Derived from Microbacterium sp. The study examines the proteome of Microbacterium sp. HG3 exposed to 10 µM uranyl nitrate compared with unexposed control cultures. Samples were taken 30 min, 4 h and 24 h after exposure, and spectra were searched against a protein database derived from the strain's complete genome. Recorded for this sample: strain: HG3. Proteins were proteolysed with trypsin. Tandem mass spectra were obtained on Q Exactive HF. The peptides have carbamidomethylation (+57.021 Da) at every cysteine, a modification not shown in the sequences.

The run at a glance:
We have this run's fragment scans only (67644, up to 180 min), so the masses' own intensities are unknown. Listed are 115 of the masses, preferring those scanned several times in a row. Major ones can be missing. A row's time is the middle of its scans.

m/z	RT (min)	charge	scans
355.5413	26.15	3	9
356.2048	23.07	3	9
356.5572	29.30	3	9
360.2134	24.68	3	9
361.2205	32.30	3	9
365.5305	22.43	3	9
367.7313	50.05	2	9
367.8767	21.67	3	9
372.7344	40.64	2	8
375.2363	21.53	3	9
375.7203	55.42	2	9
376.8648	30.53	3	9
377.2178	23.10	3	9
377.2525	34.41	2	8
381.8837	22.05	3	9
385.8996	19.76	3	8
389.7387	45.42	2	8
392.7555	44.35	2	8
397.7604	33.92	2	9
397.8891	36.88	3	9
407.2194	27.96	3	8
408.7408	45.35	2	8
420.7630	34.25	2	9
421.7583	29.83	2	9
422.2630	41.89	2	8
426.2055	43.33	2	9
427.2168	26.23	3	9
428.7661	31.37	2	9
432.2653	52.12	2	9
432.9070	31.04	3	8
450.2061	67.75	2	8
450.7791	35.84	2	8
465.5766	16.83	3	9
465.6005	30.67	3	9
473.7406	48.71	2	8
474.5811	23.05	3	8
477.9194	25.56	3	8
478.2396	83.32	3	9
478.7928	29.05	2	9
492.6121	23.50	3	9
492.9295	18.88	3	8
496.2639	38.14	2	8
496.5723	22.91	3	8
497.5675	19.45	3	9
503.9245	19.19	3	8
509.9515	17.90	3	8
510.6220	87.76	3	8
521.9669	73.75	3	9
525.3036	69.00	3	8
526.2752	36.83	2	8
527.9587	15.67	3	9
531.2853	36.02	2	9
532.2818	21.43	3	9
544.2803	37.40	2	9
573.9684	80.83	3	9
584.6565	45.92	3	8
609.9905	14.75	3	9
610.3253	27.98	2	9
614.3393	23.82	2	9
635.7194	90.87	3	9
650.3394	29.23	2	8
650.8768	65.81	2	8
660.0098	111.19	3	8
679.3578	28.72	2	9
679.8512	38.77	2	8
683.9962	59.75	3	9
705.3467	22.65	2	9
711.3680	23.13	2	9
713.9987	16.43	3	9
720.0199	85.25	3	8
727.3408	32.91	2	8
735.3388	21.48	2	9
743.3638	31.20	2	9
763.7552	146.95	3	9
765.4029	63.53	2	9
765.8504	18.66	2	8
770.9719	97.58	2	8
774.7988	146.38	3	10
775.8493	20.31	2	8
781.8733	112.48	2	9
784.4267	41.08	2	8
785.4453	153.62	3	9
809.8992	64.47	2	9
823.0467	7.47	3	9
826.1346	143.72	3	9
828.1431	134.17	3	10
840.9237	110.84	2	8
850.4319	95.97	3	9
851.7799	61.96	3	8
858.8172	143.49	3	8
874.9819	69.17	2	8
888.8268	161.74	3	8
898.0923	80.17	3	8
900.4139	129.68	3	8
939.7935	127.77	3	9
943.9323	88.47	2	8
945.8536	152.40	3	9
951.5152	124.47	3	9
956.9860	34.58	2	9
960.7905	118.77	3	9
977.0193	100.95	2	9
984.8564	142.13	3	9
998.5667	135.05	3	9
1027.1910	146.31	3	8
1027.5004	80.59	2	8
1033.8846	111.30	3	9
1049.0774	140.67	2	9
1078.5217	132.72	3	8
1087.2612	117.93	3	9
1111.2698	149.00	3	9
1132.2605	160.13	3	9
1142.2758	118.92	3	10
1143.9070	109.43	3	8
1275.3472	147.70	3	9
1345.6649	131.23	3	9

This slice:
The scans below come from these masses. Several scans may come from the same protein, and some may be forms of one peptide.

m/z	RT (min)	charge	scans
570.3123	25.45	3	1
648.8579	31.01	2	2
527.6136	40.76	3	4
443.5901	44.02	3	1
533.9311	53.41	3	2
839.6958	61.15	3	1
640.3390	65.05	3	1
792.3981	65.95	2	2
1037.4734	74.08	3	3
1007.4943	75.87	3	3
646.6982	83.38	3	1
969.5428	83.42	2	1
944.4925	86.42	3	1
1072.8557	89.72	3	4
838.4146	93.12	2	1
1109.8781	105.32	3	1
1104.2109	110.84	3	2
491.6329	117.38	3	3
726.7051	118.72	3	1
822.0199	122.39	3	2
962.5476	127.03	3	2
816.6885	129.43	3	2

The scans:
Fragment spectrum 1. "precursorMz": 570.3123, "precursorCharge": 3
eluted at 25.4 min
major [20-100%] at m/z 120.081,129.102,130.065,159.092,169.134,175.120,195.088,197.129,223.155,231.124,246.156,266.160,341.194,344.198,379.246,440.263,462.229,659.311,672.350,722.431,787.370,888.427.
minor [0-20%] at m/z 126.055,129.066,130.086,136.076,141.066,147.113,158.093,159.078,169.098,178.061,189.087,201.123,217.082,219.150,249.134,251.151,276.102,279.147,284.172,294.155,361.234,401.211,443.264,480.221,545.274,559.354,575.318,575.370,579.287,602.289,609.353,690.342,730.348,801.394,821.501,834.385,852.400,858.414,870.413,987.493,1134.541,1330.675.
Peak identities: imm. F (120.081); y1-H2O (129.102); y1-NH3 (130.086); y1 (147.113); int(PV-CO) (169.134); int(SE-CO) (189.087); int(PV) (197.129); int(SE) (217.082); int(HI-CO) (223.155); b2-NH3 (249.134); int(HI) (251.151); b2 (266.160); y2 (284.172); int(VGH) (294.155); y3 (341.194); int(PVF) (344.198); b3-H2O (361.234); b3 (379.246); y4 (440.263); int(PVFV) (443.264); b5 (575.370); y6 (672.350); b6 (722.431); y7 (801.394); b7 (821.501); y8-H2O (870.413); y8 (888.427); y9 (987.493); y12 (1330.675)
Best hit: KHIPVFVSETMVGHK [confident, 99%]
From: 30S ribosomal protein S19 (rpsS, A0ACD4B4A0, Microbacterium maritypicum)
Probably mixed in: GHDAVVWSAGAGGGSPER [z=3] - y1 (175.120); b2 (195.088); y3 (401.211); b5 (480.221); b6 (579.287); y6 (602.289); y7 (659.311); y8 (730.348); y9 (787.370); b8 (852.400)

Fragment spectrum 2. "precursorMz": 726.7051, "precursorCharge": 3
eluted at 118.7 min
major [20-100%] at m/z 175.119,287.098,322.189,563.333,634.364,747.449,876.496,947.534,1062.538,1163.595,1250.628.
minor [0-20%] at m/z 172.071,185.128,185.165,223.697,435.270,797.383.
Peak identities: b2 (172.071); y1 (175.119); int(IA) (185.128); b3 (287.098); y2 (322.189); y3 (435.270); y4 (563.333); y5 (634.364); y6 (747.449); b9-H2O (797.383); y7 (876.496); y8 (947.534); y9 (1062.538); y10 (1163.595); y11 (1250.628)
Best hit: NGDAATTIALSTDAELAQIFR [confident, 99%]

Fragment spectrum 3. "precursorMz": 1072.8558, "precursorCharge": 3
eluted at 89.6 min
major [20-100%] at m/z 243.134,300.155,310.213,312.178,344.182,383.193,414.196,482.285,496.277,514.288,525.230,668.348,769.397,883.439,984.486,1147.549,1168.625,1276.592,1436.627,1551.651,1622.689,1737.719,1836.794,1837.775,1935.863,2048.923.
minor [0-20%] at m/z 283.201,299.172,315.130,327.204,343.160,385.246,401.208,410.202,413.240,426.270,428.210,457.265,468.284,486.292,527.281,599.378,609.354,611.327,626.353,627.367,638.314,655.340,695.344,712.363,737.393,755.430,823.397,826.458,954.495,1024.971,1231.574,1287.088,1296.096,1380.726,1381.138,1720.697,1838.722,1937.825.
Peak identities: int(LE) (243.134); int(GLQ) (299.172); int(LEG) (300.155); b3-H2O (310.213); y2 (312.178); int(AEN) (315.130); int(NVL) (327.204); int(ENV) (343.160); int(TLE) (344.182); int(LEGL) (413.240); int(AENV) (414.196); int(NVLV) (426.270); b4 (457.265); y4 (482.285); a5 (486.292); b5-H2O (496.277); b5 (514.288); a6 (599.378); y5 (611.327); b6 (627.367); y6 (668.348); b7 (755.430); y7 (769.397); y8 (883.439); y9 (984.486); y18++ (1024.971); y10 (1147.549); b11 (1168.625); y22++ (1231.574); y11 (1276.592); y23-NH3++ (1287.088); y12 (1436.627); y13 (1551.651); y14 (1622.689); y15-NH3 (1720.697); y15 (1737.719); y16 (1836.794); y17 (1935.863); y18 (2048.923)
Best hit: ITLEGLQAENVLVVDADCEYTNTGEGLHR [confident, 99%]

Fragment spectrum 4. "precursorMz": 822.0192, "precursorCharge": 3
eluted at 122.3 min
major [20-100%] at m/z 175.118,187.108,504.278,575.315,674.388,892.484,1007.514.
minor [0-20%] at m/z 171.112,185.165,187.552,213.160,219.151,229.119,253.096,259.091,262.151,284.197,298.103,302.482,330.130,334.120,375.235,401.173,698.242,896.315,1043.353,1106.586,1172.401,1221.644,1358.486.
Peak identities: int(VA) (171.112); y1 (175.118); int(EE) (259.091); y2 (262.151); int(EEA) (330.130); b2 (334.120); y3 (375.235); y4 (504.278); y5 (575.315); y6 (674.388); b5 (698.242); y8 (892.484); b7-H2O (896.315); y9 (1007.514); b8 (1043.353); y10 (1106.586); b9 (1172.401)
Best hit: WM[+15.9949]CGFDTEEADVDAFVAELSR [confident, 99%]

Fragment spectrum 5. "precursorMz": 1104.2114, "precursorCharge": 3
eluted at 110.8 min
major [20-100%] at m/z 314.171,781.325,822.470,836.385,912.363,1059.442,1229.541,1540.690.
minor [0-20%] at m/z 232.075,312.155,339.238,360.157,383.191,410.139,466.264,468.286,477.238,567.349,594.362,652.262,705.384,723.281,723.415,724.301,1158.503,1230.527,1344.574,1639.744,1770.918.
Peak identities: int(PVD) (312.155); b3 (314.171); int(PLK) (339.238); int(MDL) (360.157); int(PVDA) (383.191); int(YMD) (410.139); int(PGTPL) (466.264); b4 (477.238); int(PLKEV) (567.349); int(PGTPLK) (594.362); y6 (724.301); y7 (781.325); b7 (836.385); y8 (912.363); y9 (1059.442); y10 (1158.503); y11 (1229.541); y12 (1344.574); y14 (1540.690); y15 (1639.744); b16 (1770.918)
Best hit: ALEYMDLIPGTPLKEVPVDAVFMGSCTNSR [fairly confident, 90%]

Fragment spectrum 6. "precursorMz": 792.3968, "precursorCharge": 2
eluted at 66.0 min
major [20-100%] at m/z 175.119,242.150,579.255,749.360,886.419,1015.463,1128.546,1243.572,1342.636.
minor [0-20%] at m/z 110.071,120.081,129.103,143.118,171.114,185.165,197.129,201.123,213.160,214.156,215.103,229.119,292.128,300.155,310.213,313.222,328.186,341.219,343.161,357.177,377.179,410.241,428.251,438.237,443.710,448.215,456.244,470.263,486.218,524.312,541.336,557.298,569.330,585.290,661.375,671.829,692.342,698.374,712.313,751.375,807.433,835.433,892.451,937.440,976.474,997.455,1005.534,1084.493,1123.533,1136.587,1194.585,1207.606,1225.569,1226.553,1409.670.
Peak identities: imm. H (110.071); int(GI-CO) (143.118); int(GI) (171.114); y1 (175.119); int(IV-CO) (185.165); int(DL-CO) (201.123); int(IV) (213.160); a3 (214.156); int(VD) (215.103); int(DL) (229.119); b3 (242.150); a4 (313.222); int(IVD) (328.186); b4 (341.219); y3 (377.179); a5 (428.251); b5-H2O (438.237); y8++ (443.710); y4 (448.215); b5 (456.244); a6 (541.336); b6 (569.330); y5 (579.255); y12++ (671.829); y6 (692.342); b7 (698.374); y7 (749.360); a8 (807.433); b8 (835.433); y8 (886.419); b9 (892.451); y9-H2O (997.455); b10 (1005.534); y9 (1015.463); y10 (1128.546); b11 (1136.587); b12 (1207.606); y11-H2O (1225.569); y11-NH3 (1226.553); y11 (1243.572); y12 (1342.636); b14 (1409.670)
Best hit: AGIVDLEHGIMASDR [confident, 99%]

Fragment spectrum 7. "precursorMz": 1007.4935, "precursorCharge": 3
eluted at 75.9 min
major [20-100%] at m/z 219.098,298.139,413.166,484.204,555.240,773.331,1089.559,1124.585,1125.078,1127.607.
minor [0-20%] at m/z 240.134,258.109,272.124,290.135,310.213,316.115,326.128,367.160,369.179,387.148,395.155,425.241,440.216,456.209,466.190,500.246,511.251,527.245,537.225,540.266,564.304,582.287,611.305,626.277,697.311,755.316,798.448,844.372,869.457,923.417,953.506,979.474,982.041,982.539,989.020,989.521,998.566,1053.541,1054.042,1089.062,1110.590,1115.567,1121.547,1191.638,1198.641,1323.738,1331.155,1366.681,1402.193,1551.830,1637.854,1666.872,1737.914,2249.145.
Peak identities: y2 (219.098); int(APA) (240.134); int(DAA) (258.109); y3-H2O (272.124); y3 (290.135); int(PAE) (298.139); int(PVL) (310.213); int(AED) (316.115); int(PAAE) (369.179); int(PAED) (413.166); int(PVLD) (425.241); int(PAAEA) (440.216); int(PAEDA) (484.204); b4 (500.246); int(PAAEAA) (511.251); int(PVLDD) (540.266); int(PAEDAA) (555.240); b10++ (564.304); int(PVLDDA) (611.305); y8-H2O (755.316); y8 (773.331); b7 (798.448); y9 (844.372); b16++ (869.457); b18++ (953.506); b19++ (989.020); b19++ isotope (989.521); b9 (998.566); b20++ (1053.541); b20++ isotope (1054.042); b21++ (1089.062); b21++ isotope (1089.559); b10-NH3 (1110.590); b22-H2O++ (1115.567); b22++ (1124.585); b22++ isotope (1125.078); b10 (1127.607); b12 (1323.738); b14 (1551.830); b15 (1666.872); b16 (1737.914)
Best hit: IDDRGKLSLEPVLDDAPAAEAAPAEDAAAE [confident, 99%]

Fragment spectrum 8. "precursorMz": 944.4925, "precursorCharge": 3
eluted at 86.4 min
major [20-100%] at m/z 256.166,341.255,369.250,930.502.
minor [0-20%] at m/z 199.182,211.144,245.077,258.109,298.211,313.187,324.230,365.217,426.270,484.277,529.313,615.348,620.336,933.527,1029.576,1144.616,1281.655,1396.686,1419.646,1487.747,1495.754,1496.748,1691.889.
Peak identities: -
Best hit: no confident match

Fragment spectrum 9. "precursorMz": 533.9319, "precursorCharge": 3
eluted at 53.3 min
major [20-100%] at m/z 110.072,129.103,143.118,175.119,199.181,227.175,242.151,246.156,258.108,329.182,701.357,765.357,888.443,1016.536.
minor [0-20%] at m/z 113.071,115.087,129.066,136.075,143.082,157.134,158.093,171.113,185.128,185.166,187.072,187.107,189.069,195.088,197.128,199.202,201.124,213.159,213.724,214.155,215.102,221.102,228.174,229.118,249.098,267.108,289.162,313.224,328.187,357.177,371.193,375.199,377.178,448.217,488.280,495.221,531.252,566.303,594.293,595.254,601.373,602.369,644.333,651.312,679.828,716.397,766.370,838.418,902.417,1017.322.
Relative to scan 6, this peptide measures about 15.99 Da heavier. Recurring here: scan 6's b3, y1, y3 and y4. Moved by the same mass, divided by the ion's charge: scan 6's y5 to 595.254, y7 to 765.357, y8 to 902.417, y12++ to 679.828.
Peak identities: imm. H (110.072); b2 (129.066); y1-NH3 (158.093); y1 (175.119); a3 (214.155); b3 (242.151); int(IVD) (328.187); y3 (377.178); y4 (448.217); int(DLEH) (495.221); y5-CH4SO (531.252); y5 (595.254); y6-CH4SO (644.333); y12++ (679.828); y7-CH4SO (701.357); y7 (765.357); y8-CH4SO (838.418); y8 (902.417)
Best hit: AGIVDLEHGIM[+15.9949]ASDR [confident, 99%]
Probably mixed in: ILAADVKGDDLLEAR [z=3] - b2 (227.175); y2 (246.156); y3 (375.199); y6 (716.397); y8 (888.443); y9 (1016.536)

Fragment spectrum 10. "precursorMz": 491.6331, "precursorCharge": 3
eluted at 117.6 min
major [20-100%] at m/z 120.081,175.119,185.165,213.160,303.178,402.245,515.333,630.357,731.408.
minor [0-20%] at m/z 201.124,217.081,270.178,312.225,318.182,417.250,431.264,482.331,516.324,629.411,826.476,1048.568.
Peak identities: imm. F (120.081); y1 (175.119); a2 (185.165); b2 (213.160); int(TD) (217.081); y2 (303.178); b3 (312.225); int(LGF) (318.182); y3 (402.245); int(VLGF) (417.250); int(LGFL) (431.264); b5 (482.331); y4 (515.333); b6 (629.411); y5 (630.357); y6 (731.408); y7-H2O (826.476); y9 (1048.568)
Best hit: LVVLGFLTDIVQR [confident, 99%]
From: Fe-S cluster assembly protein SufD (sufD, A0AAJ6AR92, Microbacterium maritypicum)

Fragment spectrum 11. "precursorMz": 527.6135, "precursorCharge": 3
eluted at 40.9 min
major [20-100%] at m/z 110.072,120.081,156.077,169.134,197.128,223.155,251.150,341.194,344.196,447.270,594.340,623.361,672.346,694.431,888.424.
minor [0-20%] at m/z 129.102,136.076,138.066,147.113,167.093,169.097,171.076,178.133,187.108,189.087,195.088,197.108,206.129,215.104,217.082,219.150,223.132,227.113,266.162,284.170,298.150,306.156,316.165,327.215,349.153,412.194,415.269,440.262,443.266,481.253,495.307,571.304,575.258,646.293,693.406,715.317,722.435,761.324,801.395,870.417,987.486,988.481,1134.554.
Compared with scan 1, this peptide measures about 128.10 Da lighter. The peaks in common include scan 1's y1, y2, y3, y4, y6, y7, y8 and y9. Moved by the same mass: scan 1's b3 to 251.150 (b2 here), b5 to 447.270 (b4 here), b6 to 594.340 (b5 here), b7 to 693.406 (b6 here).
Peak identities: imm. H (110.072); imm. F (120.081); y1-H2O (129.102); y1 (147.113); int(GH-CO) (167.093); int(VS-H2O) (169.097); int(PV-CO) (169.134); int(VS) (187.108); int(SE-CO) (189.087); int(GH) (195.088); int(PV) (197.128); int(SE) (217.082); a2 (223.155); b2 (251.150); y2-H2O (266.162); y2 (284.170); y3 (341.194); int(PVF) (344.196); y4 (440.262); int(PVFV) (443.266); b4 (447.270); y5 (571.304); b5 (594.340); y6 (672.346); b6 (693.406); y7 (801.395); y8-H2O (870.417); y8 (888.424); y9 (987.486); y10 (1134.554)
Best hit: HIPVFVSETMVGHK [confident, 99%]
From: 30S ribosomal protein S19 (rpsS, A0ACD4B4A0, Microbacterium maritypicum)

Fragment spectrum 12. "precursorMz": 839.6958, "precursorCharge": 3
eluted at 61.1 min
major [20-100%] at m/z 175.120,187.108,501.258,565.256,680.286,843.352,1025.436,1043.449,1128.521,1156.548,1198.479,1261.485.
Peak identities: y1 (175.120); y4-CH4SO (501.258); y4 (565.256); y5 (680.286); y6 (843.352); b9-H2O (1025.436); b9 (1043.449); b10 (1156.548); y10 (1261.485)
Best hit: EAYYGRDTSIVDDSTYDGWM[+15.9949]R with an M+1 precursor [leaning, 75%]; or EAYYGRDTSIVDDSTYDGW[+15.9949]MR with an M+1 precursor [doubtful, 15%]

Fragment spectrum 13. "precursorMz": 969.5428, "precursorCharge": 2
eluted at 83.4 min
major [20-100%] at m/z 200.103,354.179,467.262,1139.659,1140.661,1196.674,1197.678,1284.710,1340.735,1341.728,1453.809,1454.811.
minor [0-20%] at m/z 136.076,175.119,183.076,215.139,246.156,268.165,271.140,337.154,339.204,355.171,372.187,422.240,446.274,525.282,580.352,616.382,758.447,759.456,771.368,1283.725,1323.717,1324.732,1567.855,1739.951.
Peak identities: y1 (175.119); b2-NH3 (183.076); b2 (200.103); int(TI) (215.139); y2 (246.156); b3 (271.140); b4-H2O (354.179); b4 (372.187); y4 (446.274); b5-H2O (467.262); b6-H2O (580.352); y6 (616.382); y8 (758.447); y12 (1139.659); y13 (1196.674); y14 (1283.725); y15-NH3 (1323.717); y15-NH3 isotope (1324.732); y15 (1340.735); y16 (1453.809)
Best hit: AQATIIGSGPNGLAAAVSLAR [confident, 99%]

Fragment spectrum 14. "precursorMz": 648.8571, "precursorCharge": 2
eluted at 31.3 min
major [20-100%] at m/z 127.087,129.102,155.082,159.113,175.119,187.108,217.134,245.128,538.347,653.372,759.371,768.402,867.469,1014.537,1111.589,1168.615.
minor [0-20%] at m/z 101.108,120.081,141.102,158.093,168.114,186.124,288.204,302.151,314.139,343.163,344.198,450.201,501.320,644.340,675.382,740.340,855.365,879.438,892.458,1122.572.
Peak identities: a1 (101.108); imm. F (120.081); int(GP-CO) (127.087); int(GP) (155.082); y1-NH3 (158.093); b2-H2O (168.114); y1 (175.119); b2 (186.124); int(PF-CO) (217.134); int(PF) (245.128); y2 (288.204); int(GPF) (302.151); int(PFV) (344.198); y4 (538.347); b6 (644.340); y5 (653.372); b7 (759.371); y6 (768.402); y7 (867.469); y8 (1014.537); y9 (1111.589); y10 (1168.615)
Best hit: KGPFVDDHLLR [confident, 99%]
From: 30S ribosomal protein S19 (rpsS, A0ACD4B4A0, Microbacterium maritypicum)

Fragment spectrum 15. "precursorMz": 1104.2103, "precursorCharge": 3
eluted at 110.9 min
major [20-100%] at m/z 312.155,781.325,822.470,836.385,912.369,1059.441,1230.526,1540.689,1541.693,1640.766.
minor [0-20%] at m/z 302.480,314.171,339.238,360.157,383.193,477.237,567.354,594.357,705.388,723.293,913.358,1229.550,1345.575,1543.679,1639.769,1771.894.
Same precursor as scan 5 and at about the same time. The peaks in common include scan 5's b4, b7, y7, y8, y9, y11, y14 and y15.
Peak identities: int(PVD) (312.155); b3 (314.171); int(PLK) (339.238); int(MDL) (360.157); int(PVDA) (383.193); b4 (477.237); int(PLKEV) (567.354); int(PGTPLK) (594.357); b6 (723.293); y7 (781.325); b7 (836.385); y8 (912.369); y9 (1059.441); y11 (1229.550); y14 (1540.689); y14 isotope (1541.693); y15 (1639.769)
Best hit: ALEYMDLIPGTPLKEVPVDAVFMGSCTNSR [fairly confident, 90%]

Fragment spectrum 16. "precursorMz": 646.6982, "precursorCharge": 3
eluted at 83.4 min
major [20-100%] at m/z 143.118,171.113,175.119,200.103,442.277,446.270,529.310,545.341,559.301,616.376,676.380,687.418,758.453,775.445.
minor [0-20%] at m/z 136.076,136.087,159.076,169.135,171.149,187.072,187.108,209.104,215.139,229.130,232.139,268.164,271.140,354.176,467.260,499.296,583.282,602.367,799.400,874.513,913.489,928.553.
Same neutral mass as scan 13, at another charge and at about the same time. Recurring here: scan 13's b2, b3, y1, y4, y6 and y8.
Peak identities: int(IG-CO) (143.118); int(IG) (171.113); y1 (175.119); int(VS) (187.108); b2 (200.103); int(TI) (215.139); y2-NH3 (229.130); b3 (271.140); b4-H2O (354.176); y4 (446.270); b5-H2O (467.260); y5 (545.341); y6 (616.376); y7 (687.418); y8 (758.453); y17-NH3++ (775.445); y10 (928.553)
Best hit: AQATIIGSGPNGLAAAVSLAR [fairly confident, 90%]

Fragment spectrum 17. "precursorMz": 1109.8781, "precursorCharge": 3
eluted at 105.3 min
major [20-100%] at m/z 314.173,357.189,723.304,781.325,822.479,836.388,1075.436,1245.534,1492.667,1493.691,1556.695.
Peak identities: b3 (314.173); b6 (723.304); y7 (781.325); b7 (836.388); y9 (1075.436); y11 (1245.534); y14 (1556.695)
Best hit: ALEYMDLIPGTPLKEVPVDAVFM[+15.9949]GSCTNSR with an M+1 precursor [tentative, 60%]

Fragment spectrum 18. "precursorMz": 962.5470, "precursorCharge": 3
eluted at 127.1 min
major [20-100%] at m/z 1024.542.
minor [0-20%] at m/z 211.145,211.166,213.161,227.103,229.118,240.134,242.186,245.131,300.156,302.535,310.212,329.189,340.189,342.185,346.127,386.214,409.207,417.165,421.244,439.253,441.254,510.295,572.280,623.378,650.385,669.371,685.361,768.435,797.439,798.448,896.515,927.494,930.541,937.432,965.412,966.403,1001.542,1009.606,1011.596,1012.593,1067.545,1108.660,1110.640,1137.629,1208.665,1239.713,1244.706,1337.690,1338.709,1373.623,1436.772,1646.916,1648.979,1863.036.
Peak identities: b4-NH3++ (211.145); b2 (213.161); int(PE) (227.103); int(VE) (229.118); int(PAA) (240.134); int(LK) (242.186); int(VEA) (300.156); int(PLV) (310.212); y3 (329.189); int(LPE) (340.189); int(MPL) (342.185); y4 (386.214); int(PLVE) (439.253); int(VMPL) (441.254); int(PLVEA) (510.295); y6 (572.280); int(PLVEAL) (623.378); b7-NH3 (650.385); y7 (685.361); y8 (798.448); y9 (927.494); b11 (1009.606); y10 (1024.542); b12 (1108.660); y11 (1137.629); y12 (1208.665); b13 (1239.713); y13 (1337.690); y14 (1436.772); y16 (1646.916)
Best hit: VLKPAASTLAGVMPLVEALPEILGEGGPR [confident, 99%]

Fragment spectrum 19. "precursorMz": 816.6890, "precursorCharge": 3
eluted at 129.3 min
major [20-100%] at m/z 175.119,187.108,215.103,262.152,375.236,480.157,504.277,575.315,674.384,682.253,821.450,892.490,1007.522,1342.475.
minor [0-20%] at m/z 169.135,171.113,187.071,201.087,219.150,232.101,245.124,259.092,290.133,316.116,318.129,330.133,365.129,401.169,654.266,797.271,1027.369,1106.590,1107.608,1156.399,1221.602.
Relative to scan 4, this peptide measures about 15.99 Da lighter. Shared peaks include scan 4's y2, y3, y4, y5, y6, y8, y9 and y10. Moved by the same mass: that scan's b2 to 318.129, b5 to 682.253, b8 to 1027.369, b9 to 1156.399.
Peak identities: int(VA) (171.113); y1 (175.119); int(AD) (187.071); int(DV-CO) (187.108); int(EA) (201.087); int(DV) (215.103); y2-NH3 (245.124); int(EE) (259.092); y2 (262.152); a2 (290.133); int(EAD) (316.116); b2 (318.129); int(EEA) (330.133); int(CGF) (365.129); y3 (375.236); int(ADVD) (401.169); int(CGFD) (480.157); y4 (504.277); y5 (575.315); y6 (674.384); b5 (682.253); b6 (797.271); y7 (821.450); y8 (892.490); y9 (1007.522); b8 (1027.369); y10 (1106.590); b9 (1156.399); y11 (1221.602); b11 (1342.475)
Best hit: WMCGFDTEEADVDAFVAELSR [confident, 99%]

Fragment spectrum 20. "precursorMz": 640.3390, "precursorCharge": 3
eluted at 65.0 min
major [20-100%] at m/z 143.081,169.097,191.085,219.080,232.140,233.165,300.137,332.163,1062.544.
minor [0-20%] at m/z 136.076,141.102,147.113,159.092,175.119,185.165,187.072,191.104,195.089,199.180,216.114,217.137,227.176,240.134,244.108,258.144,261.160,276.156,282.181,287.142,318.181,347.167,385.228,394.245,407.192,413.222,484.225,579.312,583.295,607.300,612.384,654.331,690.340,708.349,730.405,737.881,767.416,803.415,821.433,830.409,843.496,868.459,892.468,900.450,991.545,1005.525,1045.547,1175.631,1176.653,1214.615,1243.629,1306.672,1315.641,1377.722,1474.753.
Peak identities: int(PA-CO) (141.102); int(PA) (169.097); y1 (175.119); a2 (191.085); int(GH) (195.089); int(II-CO) (199.180); b2 (219.080); int(II) (227.176); y2 (232.140); int(IPA) (282.181); int(PAM) (300.137); b3 (332.163); y3 (347.167); int(IPAM) (413.222); y4 (484.225); y11-H2O++ (579.312); y5 (583.295); int(PAMLGH) (607.300); y6 (654.331); y14++ (737.881); y7 (767.416); y8 (868.459); y9 (1005.525); y10 (1062.544); y11 (1175.631); y12 (1306.672); y14 (1474.753)
Best hit: SMIIPAMLGHTIAVHDGR [confident, 99%]
From: 30S ribosomal protein S19 (rpsS, A0ACD4B4A0, Microbacterium maritypicum)
Probably mixed in: FLGWTTGEKPGPELMEK [z=3] - y1 (147.113); b2 (261.160); y2 (276.156); b3 (318.181); y3 (407.192); y8 (900.450); y11 (1214.615)

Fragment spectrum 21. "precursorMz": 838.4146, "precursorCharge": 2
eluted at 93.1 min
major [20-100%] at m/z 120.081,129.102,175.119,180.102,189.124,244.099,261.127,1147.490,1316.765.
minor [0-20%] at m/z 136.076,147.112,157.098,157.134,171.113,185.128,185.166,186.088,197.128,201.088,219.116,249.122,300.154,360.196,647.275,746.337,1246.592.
Peak identities: y2-H2O (171.113); y2 (189.124); b2 (201.088); b3 (300.154); b6 (647.275); b7 (746.337); b11 (1147.490)
Best hit: AEVAEM[+15.9949]VSADQVLGAIG [fairly confident, 90%]

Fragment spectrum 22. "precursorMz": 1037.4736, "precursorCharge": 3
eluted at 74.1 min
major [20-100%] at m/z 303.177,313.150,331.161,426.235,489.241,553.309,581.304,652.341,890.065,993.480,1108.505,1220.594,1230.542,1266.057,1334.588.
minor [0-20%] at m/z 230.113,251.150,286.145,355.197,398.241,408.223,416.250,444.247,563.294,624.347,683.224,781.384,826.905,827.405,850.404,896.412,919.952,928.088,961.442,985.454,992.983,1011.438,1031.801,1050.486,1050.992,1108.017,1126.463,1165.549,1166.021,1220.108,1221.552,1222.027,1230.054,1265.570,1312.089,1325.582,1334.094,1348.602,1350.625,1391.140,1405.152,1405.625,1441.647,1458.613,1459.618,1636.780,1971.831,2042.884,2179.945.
Peak identities: b3 (230.113); int(LH) (251.150); y2 (303.177); b4-H2O (313.150); b4 (331.161); a5 (416.250); b5-H2O (426.235); b5 (444.247); y4 (489.241); a6 (553.309); b6-H2O (563.294); b6 (581.304); a7 (624.347); b7 (652.341); b8 (781.384); y14++ (826.905); y14++ isotope (827.405); y7 (850.404); b9 (896.412); y17++ (992.983); y17++ isotope (993.480); b10 (1011.438); parent-NH3+++ (1031.801); y18++ (1050.486); b11 (1126.463); y22++ (1265.570); y23-NH3++ (1325.582); y23++ (1334.094); b14 (1458.613); b14 isotope (1459.618)
Best hit: SAATLHAEDDDFGQPGTLYRDVFDGEQR [fairly confident, 90%]

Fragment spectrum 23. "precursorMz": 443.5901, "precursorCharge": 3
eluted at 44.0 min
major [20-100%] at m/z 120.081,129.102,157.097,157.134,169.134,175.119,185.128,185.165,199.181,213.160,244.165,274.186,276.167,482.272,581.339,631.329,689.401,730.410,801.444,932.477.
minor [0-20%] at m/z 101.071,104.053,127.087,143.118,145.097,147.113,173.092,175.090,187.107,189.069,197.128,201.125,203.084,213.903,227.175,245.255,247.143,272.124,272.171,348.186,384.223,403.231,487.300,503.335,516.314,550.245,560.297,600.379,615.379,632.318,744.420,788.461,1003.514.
Peak identities: imm. M (104.053); y1 (175.119); a2 (185.165); b2 (213.160); y2 (272.171); y4 (560.297); y5 (631.329); y6 (744.420); y7 (801.444); y8 (932.477); y9 (1003.514)
Best hit: VLIAMGLACKPR [confident, 99%]
From: ABC transporter ATP-binding protein (F6W70_01135, A0AAD3X2K3, Microbacterium maritypicum)

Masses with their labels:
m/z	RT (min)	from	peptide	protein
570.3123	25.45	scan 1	KHIPVFVSETMVGHK	rpsS
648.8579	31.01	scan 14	KGPFVDDHLLR	rpsS
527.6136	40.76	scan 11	HIPVFVSETMVGHK	rpsS
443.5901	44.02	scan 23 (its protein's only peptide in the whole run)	VLIAMGLACKPR	ABC transporter ATP-binding protein (A0AAD3X2K3) (rests on one peptide)
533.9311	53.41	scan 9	AGIVDLEHGIM[+15.9949]ASDR	-
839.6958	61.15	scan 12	EAYYGRDTSIVDDSTYDGWM[+15.9949]R with an M+1 precursor (site uncertain)	-
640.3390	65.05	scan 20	SMIIPAMLGHTIAVHDGR	rpsS
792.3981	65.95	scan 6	AGIVDLEHGIMASDR	-
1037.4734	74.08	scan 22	SAATLHAEDDDFGQPGTLYRDVFDGEQR	-
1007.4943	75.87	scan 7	IDDRGKLSLEPVLDDAPAAEAAPAEDAAAE	-
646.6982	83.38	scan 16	AQATIIGSGPNGLAAAVSLAR	-
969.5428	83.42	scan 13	AQATIIGSGPNGLAAAVSLAR	-
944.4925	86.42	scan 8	not assigned	-
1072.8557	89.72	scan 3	ITLEGLQAENVLVVDADCEYTNTGEGLHR	-
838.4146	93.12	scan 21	AEVAEM[+15.9949]VSADQVLGAIG	-
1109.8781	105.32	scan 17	ALEYMDLIPGTPLKEVPVDAVFM[+15.9949]GSCTNSR with an M+1 precursor (uncertain)	-
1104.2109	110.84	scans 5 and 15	ALEYMDLIPGTPLKEVPVDAVFMGSCTNSR	-
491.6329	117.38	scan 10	LVVLGFLTDIVQR	sufD
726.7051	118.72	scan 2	NGDAATTIALSTDAELAQIFR	-
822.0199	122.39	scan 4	WM[+15.9949]CGFDTEEADVDAFVAELSR	-
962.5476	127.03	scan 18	VLKPAASTLAGVMPLVEALPEILGEGGPR	-
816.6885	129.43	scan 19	WMCGFDTEEADVDAFVAELSR	-

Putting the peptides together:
- Scans 1, 11, 14 and 20: 4 peptides of 30S ribosomal protein S19 (rpsS, A0ACD4B4A0, Microbacterium maritypicum). These scans cover residues 7-17 and 38-70 of its 93 residues.